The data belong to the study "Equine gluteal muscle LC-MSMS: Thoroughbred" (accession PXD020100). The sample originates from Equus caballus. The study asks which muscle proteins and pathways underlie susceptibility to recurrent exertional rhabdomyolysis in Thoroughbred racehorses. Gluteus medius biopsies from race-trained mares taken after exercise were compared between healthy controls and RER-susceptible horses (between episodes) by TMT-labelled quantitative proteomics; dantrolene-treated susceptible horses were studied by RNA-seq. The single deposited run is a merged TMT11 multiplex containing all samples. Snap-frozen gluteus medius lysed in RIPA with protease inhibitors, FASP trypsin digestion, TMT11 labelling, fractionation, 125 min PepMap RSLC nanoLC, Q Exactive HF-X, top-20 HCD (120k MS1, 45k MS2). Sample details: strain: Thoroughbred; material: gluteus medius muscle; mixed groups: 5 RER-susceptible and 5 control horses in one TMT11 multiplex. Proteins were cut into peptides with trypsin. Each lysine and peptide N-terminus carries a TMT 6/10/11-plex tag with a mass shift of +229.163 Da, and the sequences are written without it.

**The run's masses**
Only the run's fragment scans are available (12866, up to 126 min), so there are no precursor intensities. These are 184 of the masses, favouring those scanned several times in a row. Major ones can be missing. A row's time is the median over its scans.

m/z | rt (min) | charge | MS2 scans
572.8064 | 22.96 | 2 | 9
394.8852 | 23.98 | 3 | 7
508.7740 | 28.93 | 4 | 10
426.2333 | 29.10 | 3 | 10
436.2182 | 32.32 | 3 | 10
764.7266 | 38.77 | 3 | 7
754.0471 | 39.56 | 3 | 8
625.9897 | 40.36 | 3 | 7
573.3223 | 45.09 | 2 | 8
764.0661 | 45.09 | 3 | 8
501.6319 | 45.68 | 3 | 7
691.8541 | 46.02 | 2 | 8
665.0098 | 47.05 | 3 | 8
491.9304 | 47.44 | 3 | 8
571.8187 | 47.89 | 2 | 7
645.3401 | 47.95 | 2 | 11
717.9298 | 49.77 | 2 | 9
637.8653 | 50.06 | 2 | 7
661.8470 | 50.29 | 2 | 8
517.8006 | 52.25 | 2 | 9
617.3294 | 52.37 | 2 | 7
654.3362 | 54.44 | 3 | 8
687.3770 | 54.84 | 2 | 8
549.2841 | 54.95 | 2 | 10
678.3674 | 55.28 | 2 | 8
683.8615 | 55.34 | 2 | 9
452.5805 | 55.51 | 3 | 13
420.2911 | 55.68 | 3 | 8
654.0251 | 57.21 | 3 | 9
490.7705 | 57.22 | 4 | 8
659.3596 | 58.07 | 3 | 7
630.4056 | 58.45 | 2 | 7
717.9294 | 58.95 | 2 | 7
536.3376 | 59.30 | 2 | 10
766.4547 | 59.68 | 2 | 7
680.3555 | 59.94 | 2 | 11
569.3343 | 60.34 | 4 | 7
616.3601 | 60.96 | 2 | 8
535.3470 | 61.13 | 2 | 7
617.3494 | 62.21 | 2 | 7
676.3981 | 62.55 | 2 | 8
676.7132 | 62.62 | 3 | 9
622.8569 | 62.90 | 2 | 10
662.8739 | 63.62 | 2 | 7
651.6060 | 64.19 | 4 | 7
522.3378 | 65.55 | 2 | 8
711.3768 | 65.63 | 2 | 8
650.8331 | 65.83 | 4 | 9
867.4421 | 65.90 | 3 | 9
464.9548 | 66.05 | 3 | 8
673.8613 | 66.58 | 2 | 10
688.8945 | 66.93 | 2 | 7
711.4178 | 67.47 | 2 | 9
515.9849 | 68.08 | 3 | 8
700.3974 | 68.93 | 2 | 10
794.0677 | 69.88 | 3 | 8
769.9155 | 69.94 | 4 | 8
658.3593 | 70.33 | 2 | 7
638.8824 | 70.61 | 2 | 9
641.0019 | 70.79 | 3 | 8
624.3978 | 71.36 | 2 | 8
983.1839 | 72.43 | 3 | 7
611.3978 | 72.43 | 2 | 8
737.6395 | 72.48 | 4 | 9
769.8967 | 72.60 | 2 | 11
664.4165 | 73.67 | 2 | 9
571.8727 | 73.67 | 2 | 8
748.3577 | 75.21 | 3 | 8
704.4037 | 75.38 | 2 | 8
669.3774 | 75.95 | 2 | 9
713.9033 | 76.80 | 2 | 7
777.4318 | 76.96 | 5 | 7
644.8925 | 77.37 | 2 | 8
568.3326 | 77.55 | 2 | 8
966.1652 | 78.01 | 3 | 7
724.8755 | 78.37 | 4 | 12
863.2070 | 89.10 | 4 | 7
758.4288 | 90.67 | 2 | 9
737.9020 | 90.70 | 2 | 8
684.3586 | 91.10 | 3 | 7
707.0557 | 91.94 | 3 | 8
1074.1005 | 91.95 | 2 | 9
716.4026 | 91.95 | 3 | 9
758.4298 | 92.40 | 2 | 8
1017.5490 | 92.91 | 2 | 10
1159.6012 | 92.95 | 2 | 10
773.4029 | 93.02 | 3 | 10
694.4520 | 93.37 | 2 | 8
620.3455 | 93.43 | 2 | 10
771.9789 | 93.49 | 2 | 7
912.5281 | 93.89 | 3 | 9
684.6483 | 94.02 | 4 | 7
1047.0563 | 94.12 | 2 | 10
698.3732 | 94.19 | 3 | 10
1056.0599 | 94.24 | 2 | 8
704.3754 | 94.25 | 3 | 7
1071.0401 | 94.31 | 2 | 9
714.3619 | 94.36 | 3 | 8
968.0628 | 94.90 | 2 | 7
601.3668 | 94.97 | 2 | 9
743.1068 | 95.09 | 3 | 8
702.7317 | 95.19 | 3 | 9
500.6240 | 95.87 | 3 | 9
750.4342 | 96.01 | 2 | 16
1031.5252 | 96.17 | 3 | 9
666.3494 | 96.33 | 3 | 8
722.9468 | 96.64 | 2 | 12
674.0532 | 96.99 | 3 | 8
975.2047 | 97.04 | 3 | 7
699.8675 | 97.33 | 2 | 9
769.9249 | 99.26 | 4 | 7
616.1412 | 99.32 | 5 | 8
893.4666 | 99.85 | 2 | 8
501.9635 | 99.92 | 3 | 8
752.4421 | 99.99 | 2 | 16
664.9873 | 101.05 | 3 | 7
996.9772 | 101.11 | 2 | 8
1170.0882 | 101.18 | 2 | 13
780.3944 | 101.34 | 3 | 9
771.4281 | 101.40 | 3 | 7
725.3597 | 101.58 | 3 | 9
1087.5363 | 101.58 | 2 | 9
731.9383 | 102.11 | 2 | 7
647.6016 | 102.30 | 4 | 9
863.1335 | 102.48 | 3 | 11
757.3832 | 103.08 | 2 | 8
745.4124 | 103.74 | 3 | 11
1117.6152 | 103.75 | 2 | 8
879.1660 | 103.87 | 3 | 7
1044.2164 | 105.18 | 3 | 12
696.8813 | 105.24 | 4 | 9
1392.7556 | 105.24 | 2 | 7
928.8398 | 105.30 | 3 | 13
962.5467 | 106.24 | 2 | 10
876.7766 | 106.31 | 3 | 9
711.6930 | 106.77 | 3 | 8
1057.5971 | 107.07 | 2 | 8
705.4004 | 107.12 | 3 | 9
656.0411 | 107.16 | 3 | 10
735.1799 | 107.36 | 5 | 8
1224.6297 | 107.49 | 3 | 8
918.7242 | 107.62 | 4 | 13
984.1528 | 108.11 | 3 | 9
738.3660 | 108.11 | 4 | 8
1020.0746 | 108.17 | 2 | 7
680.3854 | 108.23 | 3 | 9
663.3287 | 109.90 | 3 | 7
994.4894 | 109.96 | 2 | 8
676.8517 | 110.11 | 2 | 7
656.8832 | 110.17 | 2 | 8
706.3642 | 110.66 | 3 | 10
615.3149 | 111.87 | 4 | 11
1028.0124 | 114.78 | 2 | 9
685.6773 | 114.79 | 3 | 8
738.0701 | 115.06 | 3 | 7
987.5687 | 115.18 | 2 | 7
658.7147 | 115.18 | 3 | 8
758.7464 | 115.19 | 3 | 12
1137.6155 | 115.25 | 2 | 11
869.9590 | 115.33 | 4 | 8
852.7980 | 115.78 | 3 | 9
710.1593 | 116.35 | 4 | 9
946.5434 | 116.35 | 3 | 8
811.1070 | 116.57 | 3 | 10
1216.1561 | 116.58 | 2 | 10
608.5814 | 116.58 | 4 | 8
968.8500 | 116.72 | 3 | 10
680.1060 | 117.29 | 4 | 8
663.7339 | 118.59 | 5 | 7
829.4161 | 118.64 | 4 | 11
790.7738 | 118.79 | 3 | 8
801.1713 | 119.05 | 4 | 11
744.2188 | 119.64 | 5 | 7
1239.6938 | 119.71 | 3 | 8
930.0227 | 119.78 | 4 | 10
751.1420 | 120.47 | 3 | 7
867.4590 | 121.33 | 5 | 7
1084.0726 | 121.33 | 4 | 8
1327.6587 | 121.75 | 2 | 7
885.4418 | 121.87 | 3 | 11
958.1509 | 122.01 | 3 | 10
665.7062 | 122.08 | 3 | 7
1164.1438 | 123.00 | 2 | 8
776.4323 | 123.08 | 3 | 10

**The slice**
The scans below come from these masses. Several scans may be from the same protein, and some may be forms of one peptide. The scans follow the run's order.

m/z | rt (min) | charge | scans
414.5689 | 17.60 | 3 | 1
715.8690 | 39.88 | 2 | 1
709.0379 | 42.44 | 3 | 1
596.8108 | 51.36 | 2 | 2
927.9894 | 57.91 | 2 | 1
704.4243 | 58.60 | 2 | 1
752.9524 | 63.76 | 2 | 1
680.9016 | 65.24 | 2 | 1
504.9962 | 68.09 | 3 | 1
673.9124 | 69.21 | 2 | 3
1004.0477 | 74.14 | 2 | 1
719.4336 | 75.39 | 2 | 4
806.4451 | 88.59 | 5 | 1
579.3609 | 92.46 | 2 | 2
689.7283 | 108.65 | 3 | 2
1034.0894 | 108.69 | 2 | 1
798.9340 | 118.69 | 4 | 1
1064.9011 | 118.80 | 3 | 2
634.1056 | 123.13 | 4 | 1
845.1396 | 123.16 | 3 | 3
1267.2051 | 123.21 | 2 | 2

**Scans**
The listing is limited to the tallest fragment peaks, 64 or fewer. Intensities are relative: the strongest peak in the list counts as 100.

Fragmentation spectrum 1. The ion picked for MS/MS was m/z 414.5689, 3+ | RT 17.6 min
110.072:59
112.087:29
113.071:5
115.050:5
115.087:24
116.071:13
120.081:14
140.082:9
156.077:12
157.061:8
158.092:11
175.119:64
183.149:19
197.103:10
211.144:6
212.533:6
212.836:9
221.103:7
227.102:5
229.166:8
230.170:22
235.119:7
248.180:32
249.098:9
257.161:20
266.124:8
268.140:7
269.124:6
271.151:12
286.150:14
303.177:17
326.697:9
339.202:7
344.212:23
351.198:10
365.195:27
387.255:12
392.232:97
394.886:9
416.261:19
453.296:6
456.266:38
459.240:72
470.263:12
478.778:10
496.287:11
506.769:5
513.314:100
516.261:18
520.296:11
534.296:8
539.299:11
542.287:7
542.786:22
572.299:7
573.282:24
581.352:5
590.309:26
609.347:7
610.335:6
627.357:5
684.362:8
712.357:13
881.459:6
Marked peaks: y1 175.119; y2 303.177; y3 416.261; y4 513.314; y4^2+ 257.161; y7^2+ 392.232; b1 344.212; b2 459.240; b3 516.261; b4 573.282; b5^2+ 365.195; b7^2+ 470.263; b8^2+ 534.296; y1-NH3 158.092; y2-NH3 286.150; y4-NH3 496.287; y5-NH3^2+ 326.697; y8-NH3 881.459; b5-NH3 712.357; int. GG 115.050; int. PI-CO 183.149; int. PI 211.144; int. GGR 271.151; int. PIQ 339.202; immonium R-NH3 112.087; tag ion 230.170
First choice: NDGGRPIQR
Confidence: confident
Protein: Titin (TTN, A0A5F5PKC5)

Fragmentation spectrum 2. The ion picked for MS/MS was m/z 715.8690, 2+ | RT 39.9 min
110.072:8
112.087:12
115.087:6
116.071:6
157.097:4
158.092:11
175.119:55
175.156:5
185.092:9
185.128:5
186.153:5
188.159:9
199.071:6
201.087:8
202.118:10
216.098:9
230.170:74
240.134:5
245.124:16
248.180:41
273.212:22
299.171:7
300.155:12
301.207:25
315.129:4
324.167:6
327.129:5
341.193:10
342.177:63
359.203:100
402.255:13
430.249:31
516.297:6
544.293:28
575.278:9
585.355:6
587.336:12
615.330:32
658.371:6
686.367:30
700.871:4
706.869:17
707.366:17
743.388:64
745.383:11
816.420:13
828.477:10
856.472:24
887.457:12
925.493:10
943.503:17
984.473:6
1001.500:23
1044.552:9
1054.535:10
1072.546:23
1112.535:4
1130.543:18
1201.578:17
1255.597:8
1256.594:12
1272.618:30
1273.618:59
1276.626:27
Marked peaks: y1 175.119; y3 359.203; y5 575.278; y7 745.383; y8 816.420; y9 887.457; y10 1001.500; y11 1130.543; b1 301.207; b2 430.249; b3 544.293; b4 615.330; b5 686.367; b6 743.388; b7 856.472; b8 943.503; b9 1072.546; y1-NH3 158.092; y2-NH3 245.124; y3-H2O 341.193; y3-NH3 342.177; y10-NH3 984.473; y11-H2O 1112.535; b8-H2O 925.493; b9-H2O 1054.535; a1 273.212; a2 402.255; a3 516.297; a4 587.336; a5 658.371; a7 828.477; a9 1044.552; precursor-H2O^2+ 706.869; precursor-NH3^2+ 707.366; int. PS-CO 157.097; int. PS 185.092; int. ENA 315.129; immonium R-NH3 112.087; tag ion 230.170
First choice: AENAAGISEPSR
Confidence: confident
Protein: Titin (TTN, A0A5F5PKC5)

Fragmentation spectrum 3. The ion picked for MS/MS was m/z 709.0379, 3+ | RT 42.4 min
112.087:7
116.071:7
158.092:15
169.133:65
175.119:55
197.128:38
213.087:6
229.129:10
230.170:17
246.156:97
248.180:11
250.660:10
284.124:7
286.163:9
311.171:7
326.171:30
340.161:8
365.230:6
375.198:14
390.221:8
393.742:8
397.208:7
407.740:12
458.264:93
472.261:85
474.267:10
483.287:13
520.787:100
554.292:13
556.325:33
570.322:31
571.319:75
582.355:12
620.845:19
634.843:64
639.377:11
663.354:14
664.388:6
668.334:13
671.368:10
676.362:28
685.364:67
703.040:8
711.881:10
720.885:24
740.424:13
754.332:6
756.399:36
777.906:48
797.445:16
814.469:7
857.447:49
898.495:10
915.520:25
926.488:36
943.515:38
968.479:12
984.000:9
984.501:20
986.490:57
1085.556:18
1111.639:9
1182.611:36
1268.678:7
Marked peaks: y1 175.119; y2 246.156; y3 375.198; y4 474.267; y5 571.319; y5^2+ 286.163; y6 685.364; y7 756.399; y8 857.447; y9 986.490; y10 1085.556; y11 1182.611; b2^2+ 250.660; b6 814.469; b6^2+ 407.740; b7 943.515; b7^2+ 472.261; b8^2+ 520.787; b9^2+ 570.322; b10 1268.678; b10^2+ 634.843; b12^2+ 720.885; b13^2+ 777.906; y1-NH3 158.092; y2-NH3 229.129; y5-NH3 554.292; y6-NH3 668.334; y9-H2O 968.479; b2-NH3 483.287; b3-NH3 582.355; b4-NH3 639.377; b5-NH3 740.424; b6-NH3 797.445; b7-NH3 926.488; b11-H2O^2+ 676.362; b12-H2O^2+ 711.881; a7 915.520; precursor-H2O^3+ 703.040; int. PV-CO 169.133; int. PV 197.128; int. GEP 284.124; int. NPV 311.171; int. EPV 326.171; int. PVEA 397.208; immonium R-NH3 112.087; tag ion 230.170
First choice: NRVGTGEPVETANPVEAR
Confidence: confident
Protein: Titin (TTN, A0A5F5PKC5)

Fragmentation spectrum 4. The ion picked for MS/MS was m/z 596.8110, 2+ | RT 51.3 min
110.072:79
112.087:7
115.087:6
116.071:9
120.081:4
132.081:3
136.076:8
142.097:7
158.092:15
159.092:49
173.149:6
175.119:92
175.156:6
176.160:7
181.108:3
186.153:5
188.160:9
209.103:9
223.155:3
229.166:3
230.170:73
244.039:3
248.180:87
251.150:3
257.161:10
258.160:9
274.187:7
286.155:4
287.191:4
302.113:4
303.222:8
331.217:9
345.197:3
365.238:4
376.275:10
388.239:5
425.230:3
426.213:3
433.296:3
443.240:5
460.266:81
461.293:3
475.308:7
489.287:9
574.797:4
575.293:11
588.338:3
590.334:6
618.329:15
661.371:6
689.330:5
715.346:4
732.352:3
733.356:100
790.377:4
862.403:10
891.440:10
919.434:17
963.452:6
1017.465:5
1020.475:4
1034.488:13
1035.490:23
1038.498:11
Marked peaks: y1 175.119; y2 274.187; y3 460.266; y4 575.293; y7 862.403; b1 331.217; b2 388.239; b3 489.287; b4 618.329; b5 733.356; b6 919.434; y1-NH3 158.092; y2-NH3 257.161; y3-NH3 443.240; b5-H2O 715.346; a1 303.222; a3 461.293; a4 590.334; a6 891.440; int. WV-CO 258.160; int. WV 286.155; int. DW 302.113; immonium R-NH3 112.087; immonium W 159.092; tag ion 230.170
First choice: TGTEDWVR
Confidence: confident
Protein: Titin (TTN, A0A5F5PKC5)

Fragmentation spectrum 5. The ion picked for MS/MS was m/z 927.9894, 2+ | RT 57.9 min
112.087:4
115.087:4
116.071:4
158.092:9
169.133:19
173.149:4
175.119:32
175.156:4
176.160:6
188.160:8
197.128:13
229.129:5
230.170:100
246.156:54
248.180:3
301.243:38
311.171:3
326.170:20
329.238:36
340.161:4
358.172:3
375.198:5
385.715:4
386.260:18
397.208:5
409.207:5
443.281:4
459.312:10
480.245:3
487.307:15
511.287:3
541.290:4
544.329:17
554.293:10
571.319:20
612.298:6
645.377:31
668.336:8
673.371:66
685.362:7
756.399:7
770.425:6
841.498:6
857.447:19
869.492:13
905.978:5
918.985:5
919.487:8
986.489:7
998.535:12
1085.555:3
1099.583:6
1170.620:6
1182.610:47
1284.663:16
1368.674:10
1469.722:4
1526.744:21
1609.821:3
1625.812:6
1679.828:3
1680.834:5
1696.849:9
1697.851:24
Relative to scan 3, the neutral mass is about 270.13 Da lighter. The peaks in common include that scan's y3, y5, y6, y7, y8, y9, y10 and y11. Shifted by that mass: that scan's b6 to 544.329 (b4 here), b7 to 673.371 (b5 here), b10 to 998.535 (b8 here).
Marked peaks: y1 175.119; y2 246.156; y3 375.198; y5 571.319; y6 685.362; y7 756.399; y8 857.447; y9 986.489; y10 1085.555; y11 1182.610; y13 1368.674; y14 1469.722; y15 1526.744; b1 329.238; b2 386.260; b3 487.307; b4 544.329; b5 673.371; b6 770.425; b7 869.492; b8 998.535; b9 1099.583; b10 1170.620; b11 1284.663; b14 1609.821; y1-NH3 158.092; y2-NH3 229.129; y3-NH3 358.172; y5-NH3 554.293; y6-NH3 668.336; a1 301.243; a3 459.312; a5 645.377; a7 841.498; precursor-H2O^2+ 918.985; int. PV-CO 169.133; int. PV 197.128; int. NPV 311.171; int. EPV 326.170; int. PVEA 397.208; int. PVETAN 612.298; immonium R-NH3 112.087; tag ion 230.170; precursor-H2O^2+ isotope 919.487
First choice: VGTGEPVETANPVEAR
Confidence: confident
Protein: Titin (TTN, A0A5F5PKC5)

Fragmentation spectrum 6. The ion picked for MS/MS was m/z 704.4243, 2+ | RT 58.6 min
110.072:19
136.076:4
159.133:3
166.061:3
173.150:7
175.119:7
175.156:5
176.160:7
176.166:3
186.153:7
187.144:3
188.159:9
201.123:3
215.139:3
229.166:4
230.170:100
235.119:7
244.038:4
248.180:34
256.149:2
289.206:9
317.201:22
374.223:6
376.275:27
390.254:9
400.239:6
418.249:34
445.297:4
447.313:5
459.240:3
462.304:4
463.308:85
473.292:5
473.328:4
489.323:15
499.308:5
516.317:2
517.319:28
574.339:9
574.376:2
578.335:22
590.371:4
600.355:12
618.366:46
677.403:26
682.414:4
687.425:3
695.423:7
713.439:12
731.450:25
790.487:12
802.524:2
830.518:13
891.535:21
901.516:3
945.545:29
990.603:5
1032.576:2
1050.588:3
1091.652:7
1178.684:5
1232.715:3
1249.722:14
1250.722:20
Marked peaks: y1 376.275; y2 463.308; y3 578.335; y4 677.403; y5 790.487; y6 891.535; y7 990.603; y8 1091.652; b1 317.201; b2 418.249; b3 517.319; b4 618.366; b5 731.450; b6 830.518; b7 945.545; b8 1032.576; y2-H2O 445.297; b2-H2O 400.239; b3-H2O 499.308; b4-H2O 600.355; b5-H2O 713.439; a1 289.206; a2 390.254; a3 489.323; a4 590.371; a6 802.524; precursor-H2O^2+ 695.423; int. TI-CO 187.144; int. TV 201.123; int. TI 215.139; tag ion 230.170
First choice: STVTIVDSK
Confidence: confident
Protein: Titin (TTN, A0A5F5PKC5)

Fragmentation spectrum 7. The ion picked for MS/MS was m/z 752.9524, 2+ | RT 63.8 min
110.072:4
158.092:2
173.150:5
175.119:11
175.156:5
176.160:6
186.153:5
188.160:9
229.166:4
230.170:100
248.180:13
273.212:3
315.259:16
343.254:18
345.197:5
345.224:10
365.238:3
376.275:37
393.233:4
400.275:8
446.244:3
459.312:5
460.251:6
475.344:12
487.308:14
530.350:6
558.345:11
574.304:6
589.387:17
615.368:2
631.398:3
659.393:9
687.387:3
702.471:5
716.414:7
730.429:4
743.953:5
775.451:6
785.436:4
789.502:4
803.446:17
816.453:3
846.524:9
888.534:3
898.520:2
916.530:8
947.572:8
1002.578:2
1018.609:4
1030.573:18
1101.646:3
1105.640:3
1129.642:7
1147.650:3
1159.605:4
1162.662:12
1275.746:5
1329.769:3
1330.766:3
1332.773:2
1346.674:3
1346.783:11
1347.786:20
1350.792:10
Marked peaks: y1 376.275; y2 475.344; y3 589.387; y4 702.471; y5 789.502; y6 846.524; y7 947.572; y8 1018.609; y9 1105.640; y10 1162.662; b1 343.254; b2 400.275; b3 487.308; b4 558.345; b5 659.393; b6 716.414; b7 803.446; b8 916.530; b9 1030.573; b10 1129.642; b7-H2O 785.436; b8-H2O 898.520; a1 315.259; a3 459.312; a4 530.350; a5 631.398; a7 775.451; a8 888.534; a9 1002.578; a10 1101.646; precursor-H2O^2+ 743.953; tag ion 230.170
First choice: LGSATGSINVK
Confidence: confident
Protein: Titin (TTN, A0A5F5PKC5)

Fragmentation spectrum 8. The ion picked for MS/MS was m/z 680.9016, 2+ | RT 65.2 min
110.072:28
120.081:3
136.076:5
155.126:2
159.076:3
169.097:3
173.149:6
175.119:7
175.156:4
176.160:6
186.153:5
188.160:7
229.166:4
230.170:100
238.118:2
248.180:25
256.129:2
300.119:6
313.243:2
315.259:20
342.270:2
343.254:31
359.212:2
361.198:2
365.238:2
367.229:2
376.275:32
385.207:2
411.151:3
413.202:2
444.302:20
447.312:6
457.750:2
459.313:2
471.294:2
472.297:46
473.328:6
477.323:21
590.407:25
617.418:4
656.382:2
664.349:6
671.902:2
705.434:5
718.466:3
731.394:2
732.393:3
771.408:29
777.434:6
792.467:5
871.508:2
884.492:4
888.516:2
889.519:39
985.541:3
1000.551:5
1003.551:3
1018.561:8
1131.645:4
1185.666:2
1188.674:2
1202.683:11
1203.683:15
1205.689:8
Marked peaks: y1 376.275; y2 477.323; y3 590.407; y4 705.434; y5 792.467; y6 889.519; y7 1018.561; b1 343.254; b2 472.297; b4 656.382; b5 771.408; b6 884.492; b7 985.541; y2-H2O 459.313; y6-H2O 871.508; y7-H2O 1000.551; a1 315.259; a2 444.302; precursor-H2O^2+ 671.902; int. PSD 300.119; int. PSDI 413.202; tag ion 230.170
First choice: LEPSDITK
Confidence: confident
Protein: Titin (TTN, A0A5F5PKC5)

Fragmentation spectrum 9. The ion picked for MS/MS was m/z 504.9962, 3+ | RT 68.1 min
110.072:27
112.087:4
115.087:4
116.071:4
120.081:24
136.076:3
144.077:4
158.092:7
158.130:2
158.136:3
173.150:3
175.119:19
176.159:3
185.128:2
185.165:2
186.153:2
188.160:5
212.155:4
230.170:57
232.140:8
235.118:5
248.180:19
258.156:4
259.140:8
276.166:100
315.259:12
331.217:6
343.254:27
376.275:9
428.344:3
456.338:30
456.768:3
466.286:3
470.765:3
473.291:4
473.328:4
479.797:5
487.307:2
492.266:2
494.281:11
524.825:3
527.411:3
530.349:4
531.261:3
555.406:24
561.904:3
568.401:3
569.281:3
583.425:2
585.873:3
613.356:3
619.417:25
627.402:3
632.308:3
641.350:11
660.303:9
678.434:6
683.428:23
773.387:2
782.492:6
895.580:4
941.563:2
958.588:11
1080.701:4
Marked peaks: y1 175.119; y2 276.166; y6 958.588; y6^2+ 479.797; y8^2+ 585.873; b1 343.254; b2 456.338; b3 555.406; b6^2+ 561.904; b7^2+ 619.417; y1-NH3 158.092; y2-H2O 258.156; y2-NH3 259.140; y6-NH3 941.563; a1 315.259; a2 428.344; a3 527.411; int. KD 473.291; int. PLK 568.401; int. PLKD 683.428; immonium R-NH3 112.087; tag ion 230.170
First choice: IIVPLKDTR
Confidence: confident
Protein: Titin (TTN, A0A5F5PKC5)

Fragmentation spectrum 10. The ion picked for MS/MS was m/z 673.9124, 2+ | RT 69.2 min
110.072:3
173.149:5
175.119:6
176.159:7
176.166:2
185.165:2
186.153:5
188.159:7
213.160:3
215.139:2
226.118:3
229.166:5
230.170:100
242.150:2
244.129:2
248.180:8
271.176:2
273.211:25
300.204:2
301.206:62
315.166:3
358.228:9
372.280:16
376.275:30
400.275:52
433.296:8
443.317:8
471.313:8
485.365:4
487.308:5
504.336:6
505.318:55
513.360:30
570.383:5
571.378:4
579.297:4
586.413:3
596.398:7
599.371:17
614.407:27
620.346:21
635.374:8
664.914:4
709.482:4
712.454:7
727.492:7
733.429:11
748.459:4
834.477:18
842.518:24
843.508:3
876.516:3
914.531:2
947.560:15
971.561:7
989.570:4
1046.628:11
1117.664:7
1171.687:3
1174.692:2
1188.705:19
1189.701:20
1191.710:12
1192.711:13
Marked peaks: y1 376.275; y2 433.296; y3 504.336; y4 635.374; y5 748.459; y6 876.516; y8 1046.628; b1 301.206; b2 358.228; b3 471.313; b4 599.371; b5 712.454; b7 914.531; b8 971.561; y3-NH3 487.308; a1 273.211; a3 443.317; a4 571.378; precursor-H2O^2+ 664.914; tag ion 230.170
First choice: AGIQIMAGK
Confidence: confident
Protein: Titin (TTN, A0A5F5PKC5)
Likely also present: AVLTIDEK (2+, m/z 673.91): b2 400.275; y2 505.318; b3 513.360; b4 614.407; y3 620.346; b5 727.492; y4 733.429; y5 834.477; b6 842.518; y6 947.560

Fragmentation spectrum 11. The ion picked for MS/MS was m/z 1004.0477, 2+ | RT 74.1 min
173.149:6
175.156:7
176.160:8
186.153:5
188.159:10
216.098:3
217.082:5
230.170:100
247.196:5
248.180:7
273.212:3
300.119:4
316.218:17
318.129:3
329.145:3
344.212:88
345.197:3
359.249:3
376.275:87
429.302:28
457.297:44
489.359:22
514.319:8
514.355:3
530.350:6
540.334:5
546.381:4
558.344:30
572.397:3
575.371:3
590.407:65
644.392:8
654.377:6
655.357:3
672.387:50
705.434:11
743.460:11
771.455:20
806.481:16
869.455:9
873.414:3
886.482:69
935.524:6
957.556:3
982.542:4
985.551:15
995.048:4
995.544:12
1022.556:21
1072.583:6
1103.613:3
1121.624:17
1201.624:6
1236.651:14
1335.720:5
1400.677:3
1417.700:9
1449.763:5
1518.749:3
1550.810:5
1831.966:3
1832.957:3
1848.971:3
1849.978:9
Marked peaks: y1 376.275; y2 489.359; y3 590.407; y4 705.434; y5 806.481; y6 935.524; y7 1022.556; y8 1121.624; y9 1236.651; y10 1335.720; y11 1449.763; y12 1550.810; b1 344.212; b2 457.297; b3 558.344; b4 672.387; b5 771.455; b6 886.482; b7 985.551; b8 1072.583; b9 1201.624; b11 1417.700; b12 1518.749; y1-NH3 359.249; y3-H2O 572.397; y8-H2O 1103.613; b3-H2O 540.334; b4-H2O 654.377; b4-NH3 655.357; b6-NH3 869.455; b11-NH3 1400.677; a1 316.218; a2 429.302; a3 530.350; a4 644.392; a5 743.460; a7 957.556; precursor-H2O^2+ 995.048; precursor-NH3^2+ 995.544; int. TN 216.098; int. SE 217.082; int. SET-H2O 300.119; int. SET 318.129; int. NVD 329.145; tag ion 230.170
First choice: NLTNVDVSETDTIK
Confidence: confident
Protein: Titin (TTN, A0A5F5PKC5)

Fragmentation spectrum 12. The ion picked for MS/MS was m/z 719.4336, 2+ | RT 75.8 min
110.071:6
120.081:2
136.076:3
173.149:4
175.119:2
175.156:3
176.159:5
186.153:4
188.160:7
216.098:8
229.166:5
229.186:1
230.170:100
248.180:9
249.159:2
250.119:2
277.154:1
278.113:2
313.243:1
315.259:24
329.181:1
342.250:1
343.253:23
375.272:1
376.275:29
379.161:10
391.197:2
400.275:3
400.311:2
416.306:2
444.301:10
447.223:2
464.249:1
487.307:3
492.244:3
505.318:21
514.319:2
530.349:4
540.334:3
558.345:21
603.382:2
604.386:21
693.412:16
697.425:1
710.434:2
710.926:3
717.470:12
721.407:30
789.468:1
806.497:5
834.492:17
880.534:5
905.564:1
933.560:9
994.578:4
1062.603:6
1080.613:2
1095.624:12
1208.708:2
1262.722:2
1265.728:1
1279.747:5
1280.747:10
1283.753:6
Marked peaks: y1 376.275; y2 505.318; y3 604.386; y4 717.470; y5 880.534; y6 994.578; y7 1095.624; b1 343.253; b2 444.301; b3 558.345; b4 721.407; b5 834.492; b6 933.560; b7 1062.603; y2-H2O 487.307; b3-H2O 540.334; a1 315.259; a2 416.306; a3 530.349; a4 693.412; a5 806.497; a6 905.564; precursor-H2O^2+ 710.434; precursor-NH3^2+ 710.926; int. TN 216.098; int. YI-CO 249.159; int. NY-CO 250.119; int. YI 277.154; int. NY 278.113; int. TNY 379.161; int. NYI 391.197; int. TNYI 492.244; immonium Y 136.076; tag ion 230.170
First choice: ITNYIVEK
Confidence: confident
Protein: Titin (TTN, A0A5F5PKC5)

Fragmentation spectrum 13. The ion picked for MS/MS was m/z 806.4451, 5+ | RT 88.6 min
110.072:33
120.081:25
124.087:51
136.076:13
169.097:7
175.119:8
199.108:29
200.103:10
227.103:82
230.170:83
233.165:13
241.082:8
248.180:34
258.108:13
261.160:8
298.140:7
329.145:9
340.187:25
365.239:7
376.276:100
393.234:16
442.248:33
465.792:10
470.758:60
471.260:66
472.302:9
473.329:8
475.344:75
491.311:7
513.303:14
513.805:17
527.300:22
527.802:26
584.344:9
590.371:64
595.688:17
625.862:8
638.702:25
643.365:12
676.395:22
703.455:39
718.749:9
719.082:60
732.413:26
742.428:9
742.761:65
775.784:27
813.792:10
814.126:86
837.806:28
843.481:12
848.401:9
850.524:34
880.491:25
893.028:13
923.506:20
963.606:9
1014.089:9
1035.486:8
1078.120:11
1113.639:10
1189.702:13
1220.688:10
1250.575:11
Marked peaks: y1 376.276; y2 475.344; y3 590.371; y4 703.455; y5 850.524; y6 963.606; y8 1189.702; b5^2+ 465.792; b8^3+ 491.311; b11^2+ 893.028; b11^3+ 595.688; b12^3+ 638.702; b13^2+ 1014.089; b13^3+ 676.395; b14^2+ 1078.120; b14^3+ 719.082; b15^2+ 1113.639; b15^3+ 742.761; b16^3+ 775.784; b17^2+ 1220.688; b17^3+ 814.126; b18^3+ 837.806; b19^3+ 880.491; b20^3+ 923.506; int. AP 169.097; int. PT 199.108; int. QA 200.103; int. PE 227.103; int. IF-CO 233.165; int. QE 258.108; int. IF 261.160; int. EAP 298.140; int. AQE 329.145; int. PEI 340.187; immonium F 120.081; tag ion 230.170
First choice: QGASKPSKPTDEIQAVDAQEAPEIFLDVK
Confidence: confident
Protein: Titin (TTN, A0A5F5PKC5)

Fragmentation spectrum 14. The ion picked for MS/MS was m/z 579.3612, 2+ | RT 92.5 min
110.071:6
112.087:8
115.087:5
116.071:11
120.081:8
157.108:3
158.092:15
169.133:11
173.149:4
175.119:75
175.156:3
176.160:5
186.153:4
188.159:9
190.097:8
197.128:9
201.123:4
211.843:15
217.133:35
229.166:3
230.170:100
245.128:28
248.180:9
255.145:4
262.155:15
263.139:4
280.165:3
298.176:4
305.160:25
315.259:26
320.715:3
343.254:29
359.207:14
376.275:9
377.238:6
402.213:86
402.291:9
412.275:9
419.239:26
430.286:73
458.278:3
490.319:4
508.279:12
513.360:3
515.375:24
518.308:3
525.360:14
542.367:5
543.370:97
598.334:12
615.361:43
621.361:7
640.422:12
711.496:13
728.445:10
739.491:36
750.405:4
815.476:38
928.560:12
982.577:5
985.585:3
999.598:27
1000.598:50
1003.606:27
Marked peaks: y1 175.119; y3 419.239; y4 518.308; y5 615.361; y6 728.445; y7 815.476; b1 343.254; b2 430.286; b3 543.370; b4 640.422; b5 739.491; y1-H2O 157.108; y1-NH3 158.092; y2-NH3 305.160; y3-NH3 402.213; y5-NH3 598.334; b2-H2O 412.275; b3-H2O 525.360; a1 315.259; a2 402.291; a3 515.375; a5 711.496; int. PV-CO 169.133; int. PV 197.128; int. SI 201.123; int. PF-CO 217.133; int. PF 245.128; int. SIP-H2O 280.165; int. SIP 298.176; immonium R-NH3 112.087; immonium F 120.081; tag ion 230.170
First choice: LSIPVPFR
Confidence: confident
Protein: Titin (TTN, A0A5F5PKC5)

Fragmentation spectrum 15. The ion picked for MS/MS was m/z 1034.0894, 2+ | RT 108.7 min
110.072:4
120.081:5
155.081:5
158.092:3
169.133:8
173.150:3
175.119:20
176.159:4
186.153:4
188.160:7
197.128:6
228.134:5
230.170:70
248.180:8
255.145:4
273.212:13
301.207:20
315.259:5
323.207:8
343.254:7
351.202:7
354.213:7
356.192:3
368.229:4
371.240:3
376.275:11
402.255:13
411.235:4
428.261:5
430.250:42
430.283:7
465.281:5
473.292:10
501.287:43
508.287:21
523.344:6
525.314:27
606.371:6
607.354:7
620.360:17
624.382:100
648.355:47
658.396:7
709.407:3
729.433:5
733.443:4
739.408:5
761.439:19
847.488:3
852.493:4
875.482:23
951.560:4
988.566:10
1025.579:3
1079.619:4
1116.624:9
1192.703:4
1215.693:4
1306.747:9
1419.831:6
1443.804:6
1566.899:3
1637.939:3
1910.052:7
Marked peaks: y1 175.119; y3 371.240; y4 428.261; y5 525.314; y6 624.382; y7 739.408; y8 852.493; y9 951.560; y10 1079.619; y11 1192.703; y12 1306.747; y13 1419.831; y14 1566.899; y15 1637.939; b1 301.207; b2 430.250; b3 501.287; b4 648.355; b5 761.439; b6 875.482; b7 988.566; b8 1116.624; b9 1215.693; b11 1443.804; y1-NH3 158.092; y3-NH3 354.213; y4-NH3 411.235; y5-NH3 508.287; y6-NH3 607.354; a1 273.212; a2 402.255; a3 473.292; a4 620.360; a5 733.443; a6 847.488; precursor-NH3^2+ 1025.579; int. PG 155.081; int. VP-CO 169.133; int. VP 197.128; int. IN 228.134; int. VPGP 351.202; int. NLQ 356.192; immonium F 120.081; tag ion 230.170
First choice: AEAFINLQVIDVPGPVR
Confidence: confident
Protein: Titin (TTN, A0A5F5PKC5)

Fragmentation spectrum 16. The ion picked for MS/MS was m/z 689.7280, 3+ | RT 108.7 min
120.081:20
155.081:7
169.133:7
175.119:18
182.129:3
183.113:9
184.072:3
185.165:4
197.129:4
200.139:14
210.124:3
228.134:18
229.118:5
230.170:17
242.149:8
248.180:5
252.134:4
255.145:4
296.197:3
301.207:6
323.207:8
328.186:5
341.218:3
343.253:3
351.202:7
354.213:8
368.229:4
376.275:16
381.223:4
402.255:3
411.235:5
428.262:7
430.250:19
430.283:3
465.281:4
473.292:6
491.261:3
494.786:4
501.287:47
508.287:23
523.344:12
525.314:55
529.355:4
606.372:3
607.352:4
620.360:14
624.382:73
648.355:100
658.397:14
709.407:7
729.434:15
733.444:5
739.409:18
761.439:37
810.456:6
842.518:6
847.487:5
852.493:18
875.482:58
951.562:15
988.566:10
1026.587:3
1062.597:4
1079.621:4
Same neutral mass as scan 15, in a different charge state and at about the same time. Recurring here: that scan's y1, y4, y5, y6, y7, y8, y9 and y10.
Marked peaks: y1 175.119; y4 428.262; y5 525.314; y6 624.382; y7 739.409; y8 852.493; y9 951.562; y10 1079.621; b1 301.207; b2 430.250; b3 501.287; b4 648.355; b5 761.439; b6 875.482; b7 988.566; y3-NH3 354.213; y4-NH3 411.235; y5-NH3 508.287; y6-NH3 607.352; y10-NH3 1062.597; a2 402.255; a3 473.292; a4 620.360; a5 733.444; a6 847.487; int. PG 155.081; int. VP-CO 169.133; int. VP 197.129; int. IN-CO 200.139; int. IN 228.134; int. ID 229.118; int. LQ 242.149; int. PGP 252.134; int. VID 328.186; int. INL 341.218; int. VPGP 351.202; immonium F 120.081; tag ion 230.170
First choice: AEAFINLQVIDVPGPVR
Confidence: confident
Protein: Titin (TTN, A0A5F5PKC5)

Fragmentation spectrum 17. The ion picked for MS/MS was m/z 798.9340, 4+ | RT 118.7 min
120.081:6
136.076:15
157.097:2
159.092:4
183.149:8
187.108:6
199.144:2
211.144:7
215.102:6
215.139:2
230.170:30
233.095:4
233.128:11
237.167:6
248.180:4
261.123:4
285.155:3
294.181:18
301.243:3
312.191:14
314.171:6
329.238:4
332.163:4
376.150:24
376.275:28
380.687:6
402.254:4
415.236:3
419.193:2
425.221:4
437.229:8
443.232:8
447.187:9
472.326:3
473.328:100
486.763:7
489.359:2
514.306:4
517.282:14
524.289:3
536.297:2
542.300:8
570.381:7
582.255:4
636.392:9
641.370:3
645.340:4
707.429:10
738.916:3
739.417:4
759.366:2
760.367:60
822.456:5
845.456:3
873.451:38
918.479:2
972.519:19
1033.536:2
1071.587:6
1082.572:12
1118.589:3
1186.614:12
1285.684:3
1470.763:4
Marked peaks: y1 376.275; y2 473.328; y2^2+ 237.167; y3 636.392; y4 707.429; y5 822.456; y7 1082.572; b2 402.254; b3 517.282; b4 645.340; b5 760.367; b6 873.451; b7 972.519; b8 1071.587; b9 1186.614; b10 1285.684; b12 1470.763; a6 845.456; int. VG 157.097; int. PL-CO 183.149; int. VD-CO 187.108; int. VV 199.144; int. PL 211.144; int. VD 215.102; int. LT 215.139; int. TM 233.095; int. PY-CO 233.128; int. PY 261.123; int. VGQ 285.155; int. PLT-H2O 294.181; int. PLT 312.191; int. VVD 314.171; int. TMV 332.163; int. PYD 376.150; int. PLTM 443.232; int. PYDA 447.187; int. PLTMV 542.300; int. PLTMVV 641.370; immonium Y 136.076; tag ion 230.170
First choice: TADQDLVVDVGQPLTMVVPYDAYPK
Confidence: fairly confident
Protein: Titin (TTN, A0A5F5PKC5)

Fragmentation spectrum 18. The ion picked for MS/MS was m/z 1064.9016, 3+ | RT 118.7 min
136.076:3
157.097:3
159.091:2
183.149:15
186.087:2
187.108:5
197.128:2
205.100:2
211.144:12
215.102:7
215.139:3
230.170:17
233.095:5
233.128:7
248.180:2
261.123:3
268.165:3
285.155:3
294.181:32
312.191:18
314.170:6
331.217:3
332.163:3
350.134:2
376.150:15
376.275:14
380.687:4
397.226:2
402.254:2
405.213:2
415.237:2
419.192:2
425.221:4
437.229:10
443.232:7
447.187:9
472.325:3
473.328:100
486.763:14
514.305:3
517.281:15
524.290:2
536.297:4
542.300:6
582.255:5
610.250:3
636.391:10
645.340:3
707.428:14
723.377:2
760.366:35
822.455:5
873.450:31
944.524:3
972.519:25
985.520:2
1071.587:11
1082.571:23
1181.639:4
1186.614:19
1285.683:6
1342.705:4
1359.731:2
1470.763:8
The same neutral mass as scan 17, at another charge and at about the same time. The peaks in common include that scan's b10, b12, y1, y2, y3, y4, y5 and y7.
Marked peaks: y1 376.275; y2 473.328; y3 636.391; y4 707.428; y5 822.455; y6 985.520; y7 1082.571; y8 1181.639; b1 331.217; b2 402.254; b3 517.281; b4 645.340; b5 760.366; b6 873.450; b7 972.519; b8 1071.587; b9 1186.614; b10 1285.683; b11 1342.705; b12 1470.763; a7 944.524; int. VG 157.097; int. PL-CO 183.149; int. GQ 186.087; int. VD-CO 187.108; int. VP 197.128; int. TM-CO 205.100; int. PL 211.144; int. VD 215.102; int. LT 215.139; int. TM 233.095; int. PY-CO 233.128; int. PY 261.123; int. VGQ 285.155; int. PLT-H2O 294.181; int. PLT 312.191; int. VVD 314.170; int. TMV 332.163; int. YDA 350.134; int. PYD 376.150; int. PLTM 443.232; int. PYDA 447.187; int. PLTMV 542.300; int. PYDAY 610.250; immonium Y 136.076; tag ion 230.170
First choice: TADQDLVVDVGQPLTMVVPYDAYPK
Confidence: confident
Protein: Titin (TTN, A0A5F5PKC5)

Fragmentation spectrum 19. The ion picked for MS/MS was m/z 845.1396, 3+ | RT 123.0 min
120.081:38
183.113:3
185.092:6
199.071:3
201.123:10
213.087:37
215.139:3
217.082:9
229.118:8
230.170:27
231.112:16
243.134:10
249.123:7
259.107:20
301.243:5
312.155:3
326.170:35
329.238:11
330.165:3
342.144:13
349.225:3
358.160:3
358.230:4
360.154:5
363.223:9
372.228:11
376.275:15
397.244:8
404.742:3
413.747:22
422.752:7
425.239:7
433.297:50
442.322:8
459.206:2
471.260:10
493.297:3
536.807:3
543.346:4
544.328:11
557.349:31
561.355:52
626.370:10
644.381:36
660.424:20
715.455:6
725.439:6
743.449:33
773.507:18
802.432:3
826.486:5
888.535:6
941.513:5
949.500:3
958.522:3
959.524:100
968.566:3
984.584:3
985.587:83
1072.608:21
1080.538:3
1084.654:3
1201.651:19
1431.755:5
Marked peaks: y1 376.275; y2 433.297; y3 561.355; y4 660.424; y5 773.507; y6 888.535; y7 985.587; y7^2+ 493.297; y8 1084.654; b1 329.238; b2 442.322; b3 557.349; b4 644.381; b5 743.449; b7 959.524; b8 1072.608; b9 1201.651; y3-H2O 543.346; y3-NH3 544.328; y7-NH3 968.566; b4-H2O 626.370; b5-H2O 725.439; b6-H2O 826.486; b7-H2O 941.513; b11-H2O 1431.755; a1 301.243; a5 715.455; int. VT-H2O 183.113; int. PD-CO 185.092; int. TD-H2O 199.071; int. VT 201.123; int. PD 213.087; int. LE-CO 215.139; int. TD 217.082; int. ID 229.118; int. FT-H2O 231.112; int. LE 243.134; int. FT 249.123; int. VPD 312.155; int. PDL 326.170; int. TDL 330.165; int. DLE 358.160; int. VPDL 425.239; int. TDLE 459.206; immonium F 120.081; tag ion 230.170
First choice: VIDSVTDLEFTVPDLVQGK
Confidence: confident
Protein: Titin (TTN, A0A5F5PKC5)

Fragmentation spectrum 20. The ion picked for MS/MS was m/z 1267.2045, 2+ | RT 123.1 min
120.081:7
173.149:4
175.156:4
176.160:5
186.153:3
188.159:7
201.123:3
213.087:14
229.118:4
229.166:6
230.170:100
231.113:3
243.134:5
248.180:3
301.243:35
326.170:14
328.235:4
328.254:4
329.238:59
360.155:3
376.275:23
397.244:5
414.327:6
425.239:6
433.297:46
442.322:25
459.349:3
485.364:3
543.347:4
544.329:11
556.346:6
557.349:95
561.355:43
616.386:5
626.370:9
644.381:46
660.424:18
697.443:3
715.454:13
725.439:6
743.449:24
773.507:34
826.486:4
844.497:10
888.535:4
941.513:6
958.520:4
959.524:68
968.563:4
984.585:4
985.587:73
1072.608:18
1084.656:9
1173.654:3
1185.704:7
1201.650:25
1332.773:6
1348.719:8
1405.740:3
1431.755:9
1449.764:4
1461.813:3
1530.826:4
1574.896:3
The same neutral mass as scan 19, in a different charge state and at about the same time. Shared peaks include that scan's y1, y2, y3, y4, y5, y6, y7 and y8.
Marked peaks: y1 376.275; y2 433.297; y3 561.355; y4 660.424; y5 773.507; y6 888.535; y7 985.587; y8 1084.656; y9 1185.704; y10 1332.773; y11 1461.813; y12 1574.896; b1 329.238; b2 442.322; b3 557.349; b4 644.381; b5 743.449; b6 844.497; b7 959.524; b8 1072.608; b9 1201.650; b10 1348.719; b11 1449.764; y3-H2O 543.347; y3-NH3 544.329; y7-NH3 968.563; b4-H2O 626.370; b5-H2O 725.439; b6-H2O 826.486; b7-H2O 941.513; b11-H2O 1431.755; b12-H2O 1530.826; a1 301.243; a2 414.327; a4 616.386; a5 715.454; a9 1173.654; int. VT 201.123; int. PD 213.087; int. ID 229.118; int. LE 243.134; int. PDL 326.170; int. VPDL 425.239; immonium F 120.081; tag ion 230.170
First choice: VIDSVTDLEFTVPDLVQGK
Confidence: confident
Protein: Titin (TTN, A0A5F5PKC5)

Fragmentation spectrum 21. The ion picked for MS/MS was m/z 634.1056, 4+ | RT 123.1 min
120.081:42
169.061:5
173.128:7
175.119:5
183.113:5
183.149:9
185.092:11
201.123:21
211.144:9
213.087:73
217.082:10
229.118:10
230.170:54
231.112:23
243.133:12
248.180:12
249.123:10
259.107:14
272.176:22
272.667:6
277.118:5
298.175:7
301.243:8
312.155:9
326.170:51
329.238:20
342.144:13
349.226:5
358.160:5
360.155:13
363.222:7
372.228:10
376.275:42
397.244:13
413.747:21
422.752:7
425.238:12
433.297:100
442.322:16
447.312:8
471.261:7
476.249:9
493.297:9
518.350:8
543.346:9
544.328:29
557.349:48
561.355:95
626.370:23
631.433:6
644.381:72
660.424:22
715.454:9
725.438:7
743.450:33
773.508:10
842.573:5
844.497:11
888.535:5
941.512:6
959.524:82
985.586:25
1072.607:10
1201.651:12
Same neutral mass as scan 20, at another charge and at about the same time. Shared peaks include that scan's b9, y1, y2, y3, y4, y5, y6 and y7.
Marked peaks: y1 376.275; y2 433.297; y3 561.355; y4 660.424; y5 773.508; y6 888.535; y7 985.586; y7^2+ 493.297; b1 329.238; b2 442.322; b3 557.349; b4 644.381; b5 743.450; b6 844.497; b7 959.524; b8 1072.607; b9 1201.651; y3-H2O 543.346; y3-NH3 544.328; y3-NH3^2+ 272.667; b4-H2O 626.370; b5-H2O 725.438; b7-H2O 941.512; a1 301.243; a5 715.454; int. VT-CO 173.128; int. VT-H2O 183.113; int. PD-CO 185.092; int. VT 201.123; int. PD 213.087; int. TD 217.082; int. ID 229.118; int. FT-H2O 231.112; int. LE 243.133; int. FT 249.123; int. EF-H2O 259.107; int. EF 277.118; int. TVP 298.175; int. VPD 312.155; int. PDL 326.170; int. DLE 358.160; int. VPDL 425.238; immonium F 120.081; tag ion 230.170
First choice: VIDSVTDLEFTVPDLVQGK
Confidence: confident
Protein: Titin (TTN, A0A5F5PKC5)

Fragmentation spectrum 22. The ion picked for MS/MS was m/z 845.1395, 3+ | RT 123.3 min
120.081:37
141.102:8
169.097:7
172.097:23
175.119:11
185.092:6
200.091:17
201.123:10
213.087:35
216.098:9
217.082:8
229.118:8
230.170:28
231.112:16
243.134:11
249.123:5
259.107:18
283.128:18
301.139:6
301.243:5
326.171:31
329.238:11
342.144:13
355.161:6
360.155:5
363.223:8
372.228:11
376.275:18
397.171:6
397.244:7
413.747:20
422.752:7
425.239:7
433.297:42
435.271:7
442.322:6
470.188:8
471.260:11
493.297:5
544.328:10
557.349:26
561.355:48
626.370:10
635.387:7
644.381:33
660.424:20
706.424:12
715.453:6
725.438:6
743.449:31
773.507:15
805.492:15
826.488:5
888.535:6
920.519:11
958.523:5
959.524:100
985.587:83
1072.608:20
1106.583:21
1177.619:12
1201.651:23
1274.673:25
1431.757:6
Same precursor as scan 19 and at about the same time. Recurring here: that scan's y1, y2, y3, y4, y5, y6, y7 and y7^2+.
Marked peaks: y1 376.275; y2 433.297; y3 561.355; y4 660.424; y5 773.507; y6 888.535; y7 985.587; y7^2+ 493.297; b1 329.238; b2 442.322; b3 557.349; b4 644.381; b5 743.449; b7 959.524; b8 1072.608; b9 1201.651; y3-NH3 544.328; b4-H2O 626.370; b5-H2O 725.438; b6-H2O 826.488; b11-H2O 1431.757; a1 301.243; a5 715.453; int. PD-CO 185.092; int. VT 201.123; int. PD 213.087; int. TD 217.082; int. ID 229.118; int. FT-H2O 231.112; int. LE 243.134; int. FT 249.123; int. PDL 326.171; int. VPDL 425.239; immonium F 120.081; tag ion 230.170
First choice: VIDSVTDLEFTVPDLVQGK
Confidence: confident
Protein: Titin (TTN, A0A5F5PKC5)

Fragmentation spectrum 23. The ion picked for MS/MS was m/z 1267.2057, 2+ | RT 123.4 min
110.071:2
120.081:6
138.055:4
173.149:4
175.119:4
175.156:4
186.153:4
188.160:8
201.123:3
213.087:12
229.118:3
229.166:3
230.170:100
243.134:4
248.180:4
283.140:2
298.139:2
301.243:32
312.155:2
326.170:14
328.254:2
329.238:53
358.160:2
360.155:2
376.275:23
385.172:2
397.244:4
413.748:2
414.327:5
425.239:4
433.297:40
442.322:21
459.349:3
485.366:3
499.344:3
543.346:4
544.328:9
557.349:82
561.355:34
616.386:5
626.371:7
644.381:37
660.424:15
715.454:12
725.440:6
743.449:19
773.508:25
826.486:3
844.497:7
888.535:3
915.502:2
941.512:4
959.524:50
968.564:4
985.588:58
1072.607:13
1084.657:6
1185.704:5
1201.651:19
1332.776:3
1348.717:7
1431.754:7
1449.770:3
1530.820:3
The same neutral mass as scan 19, in a different charge state and at about the same time. Shared peaks include scan 19's y1, y2, y3, y4, y5, y6, y7 and y8.
Marked peaks: y1 376.275; y2 433.297; y3 561.355; y4 660.424; y5 773.508; y6 888.535; y7 985.588; y8 1084.657; y9 1185.704; y10 1332.776; b1 329.238; b2 442.322; b3 557.349; b4 644.381; b5 743.449; b6 844.497; b7 959.524; b8 1072.607; b9 1201.651; b10 1348.717; b11 1449.770; y3-H2O 543.346; y3-NH3 544.328; y7-NH3 968.564; b4-H2O 626.371; b5-H2O 725.440; b6-H2O 826.486; b7-H2O 941.512; b11-H2O 1431.754; b12-H2O 1530.820; a1 301.243; a2 414.327; a4 616.386; a5 715.454; int. VT 201.123; int. PD 213.087; int. ID 229.118; int. LE 243.134; int. VPD 312.155; int. PDL 326.170; int. DLE 358.160; int. VPDL 425.239; immonium F 120.081; tag ion 230.170
First choice: VIDSVTDLEFTVPDLVQGK
Confidence: confident
Protein: Titin (TTN, A0A5F5PKC5)

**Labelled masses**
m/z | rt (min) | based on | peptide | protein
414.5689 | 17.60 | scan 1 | NDGGRPIQR | TTN
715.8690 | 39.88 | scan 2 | AENAAGISEPSR | TTN
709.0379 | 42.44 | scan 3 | NRVGTGEPVETANPVEAR | TTN
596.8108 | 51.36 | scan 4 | TGTEDWVR | TTN
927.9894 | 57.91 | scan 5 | VGTGEPVETANPVEAR | TTN
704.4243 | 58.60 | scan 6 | STVTIVDSK | TTN
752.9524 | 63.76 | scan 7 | LGSATGSINVK | TTN
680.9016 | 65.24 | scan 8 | LEPSDITK | TTN
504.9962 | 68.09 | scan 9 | IIVPLKDTR | TTN
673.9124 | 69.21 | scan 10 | AGIQIMAGK | TTN
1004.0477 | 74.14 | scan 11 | NLTNVDVSETDTIK | TTN
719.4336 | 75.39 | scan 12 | ITNYIVEK | TTN
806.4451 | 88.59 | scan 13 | QGASKPSKPTDEIQAVDAQEAPEIFLDVK | TTN
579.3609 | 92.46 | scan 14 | LSIPVPFR | TTN
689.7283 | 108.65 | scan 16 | AEAFINLQVIDVPGPVR | TTN
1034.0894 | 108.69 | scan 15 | AEAFINLQVIDVPGPVR | TTN
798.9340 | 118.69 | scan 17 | TADQDLVVDVGQPLTMVVPYDAYPK | TTN
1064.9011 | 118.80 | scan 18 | TADQDLVVDVGQPLTMVVPYDAYPK | TTN
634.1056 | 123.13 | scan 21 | VIDSVTDLEFTVPDLVQGK | TTN
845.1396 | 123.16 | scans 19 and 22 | VIDSVTDLEFTVPDLVQGK | TTN
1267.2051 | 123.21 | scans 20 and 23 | VIDSVTDLEFTVPDLVQGK | TTN

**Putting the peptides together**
- Scans 1, 2, 3, 4, 5, 6, 7, 8, 9, 10, 11, 12, 13, 14, 15, 16, 17, 18, 19, 20, 21, 22 and 23: 17 peptides of Titin (TTN, A0A5F5PKC5). These scans cover residues 13358-13371, 13532-13540, 13894-13918, 13968-13984, 14058-14075, 14427-14445, 14557-14585, 14636-14644, 14779-14786, 14915-14922, 15005-15012, 15099-15107, 15294-15301, 15355-15365, 15546-15557 and 16002-16010 of its 34359 residues.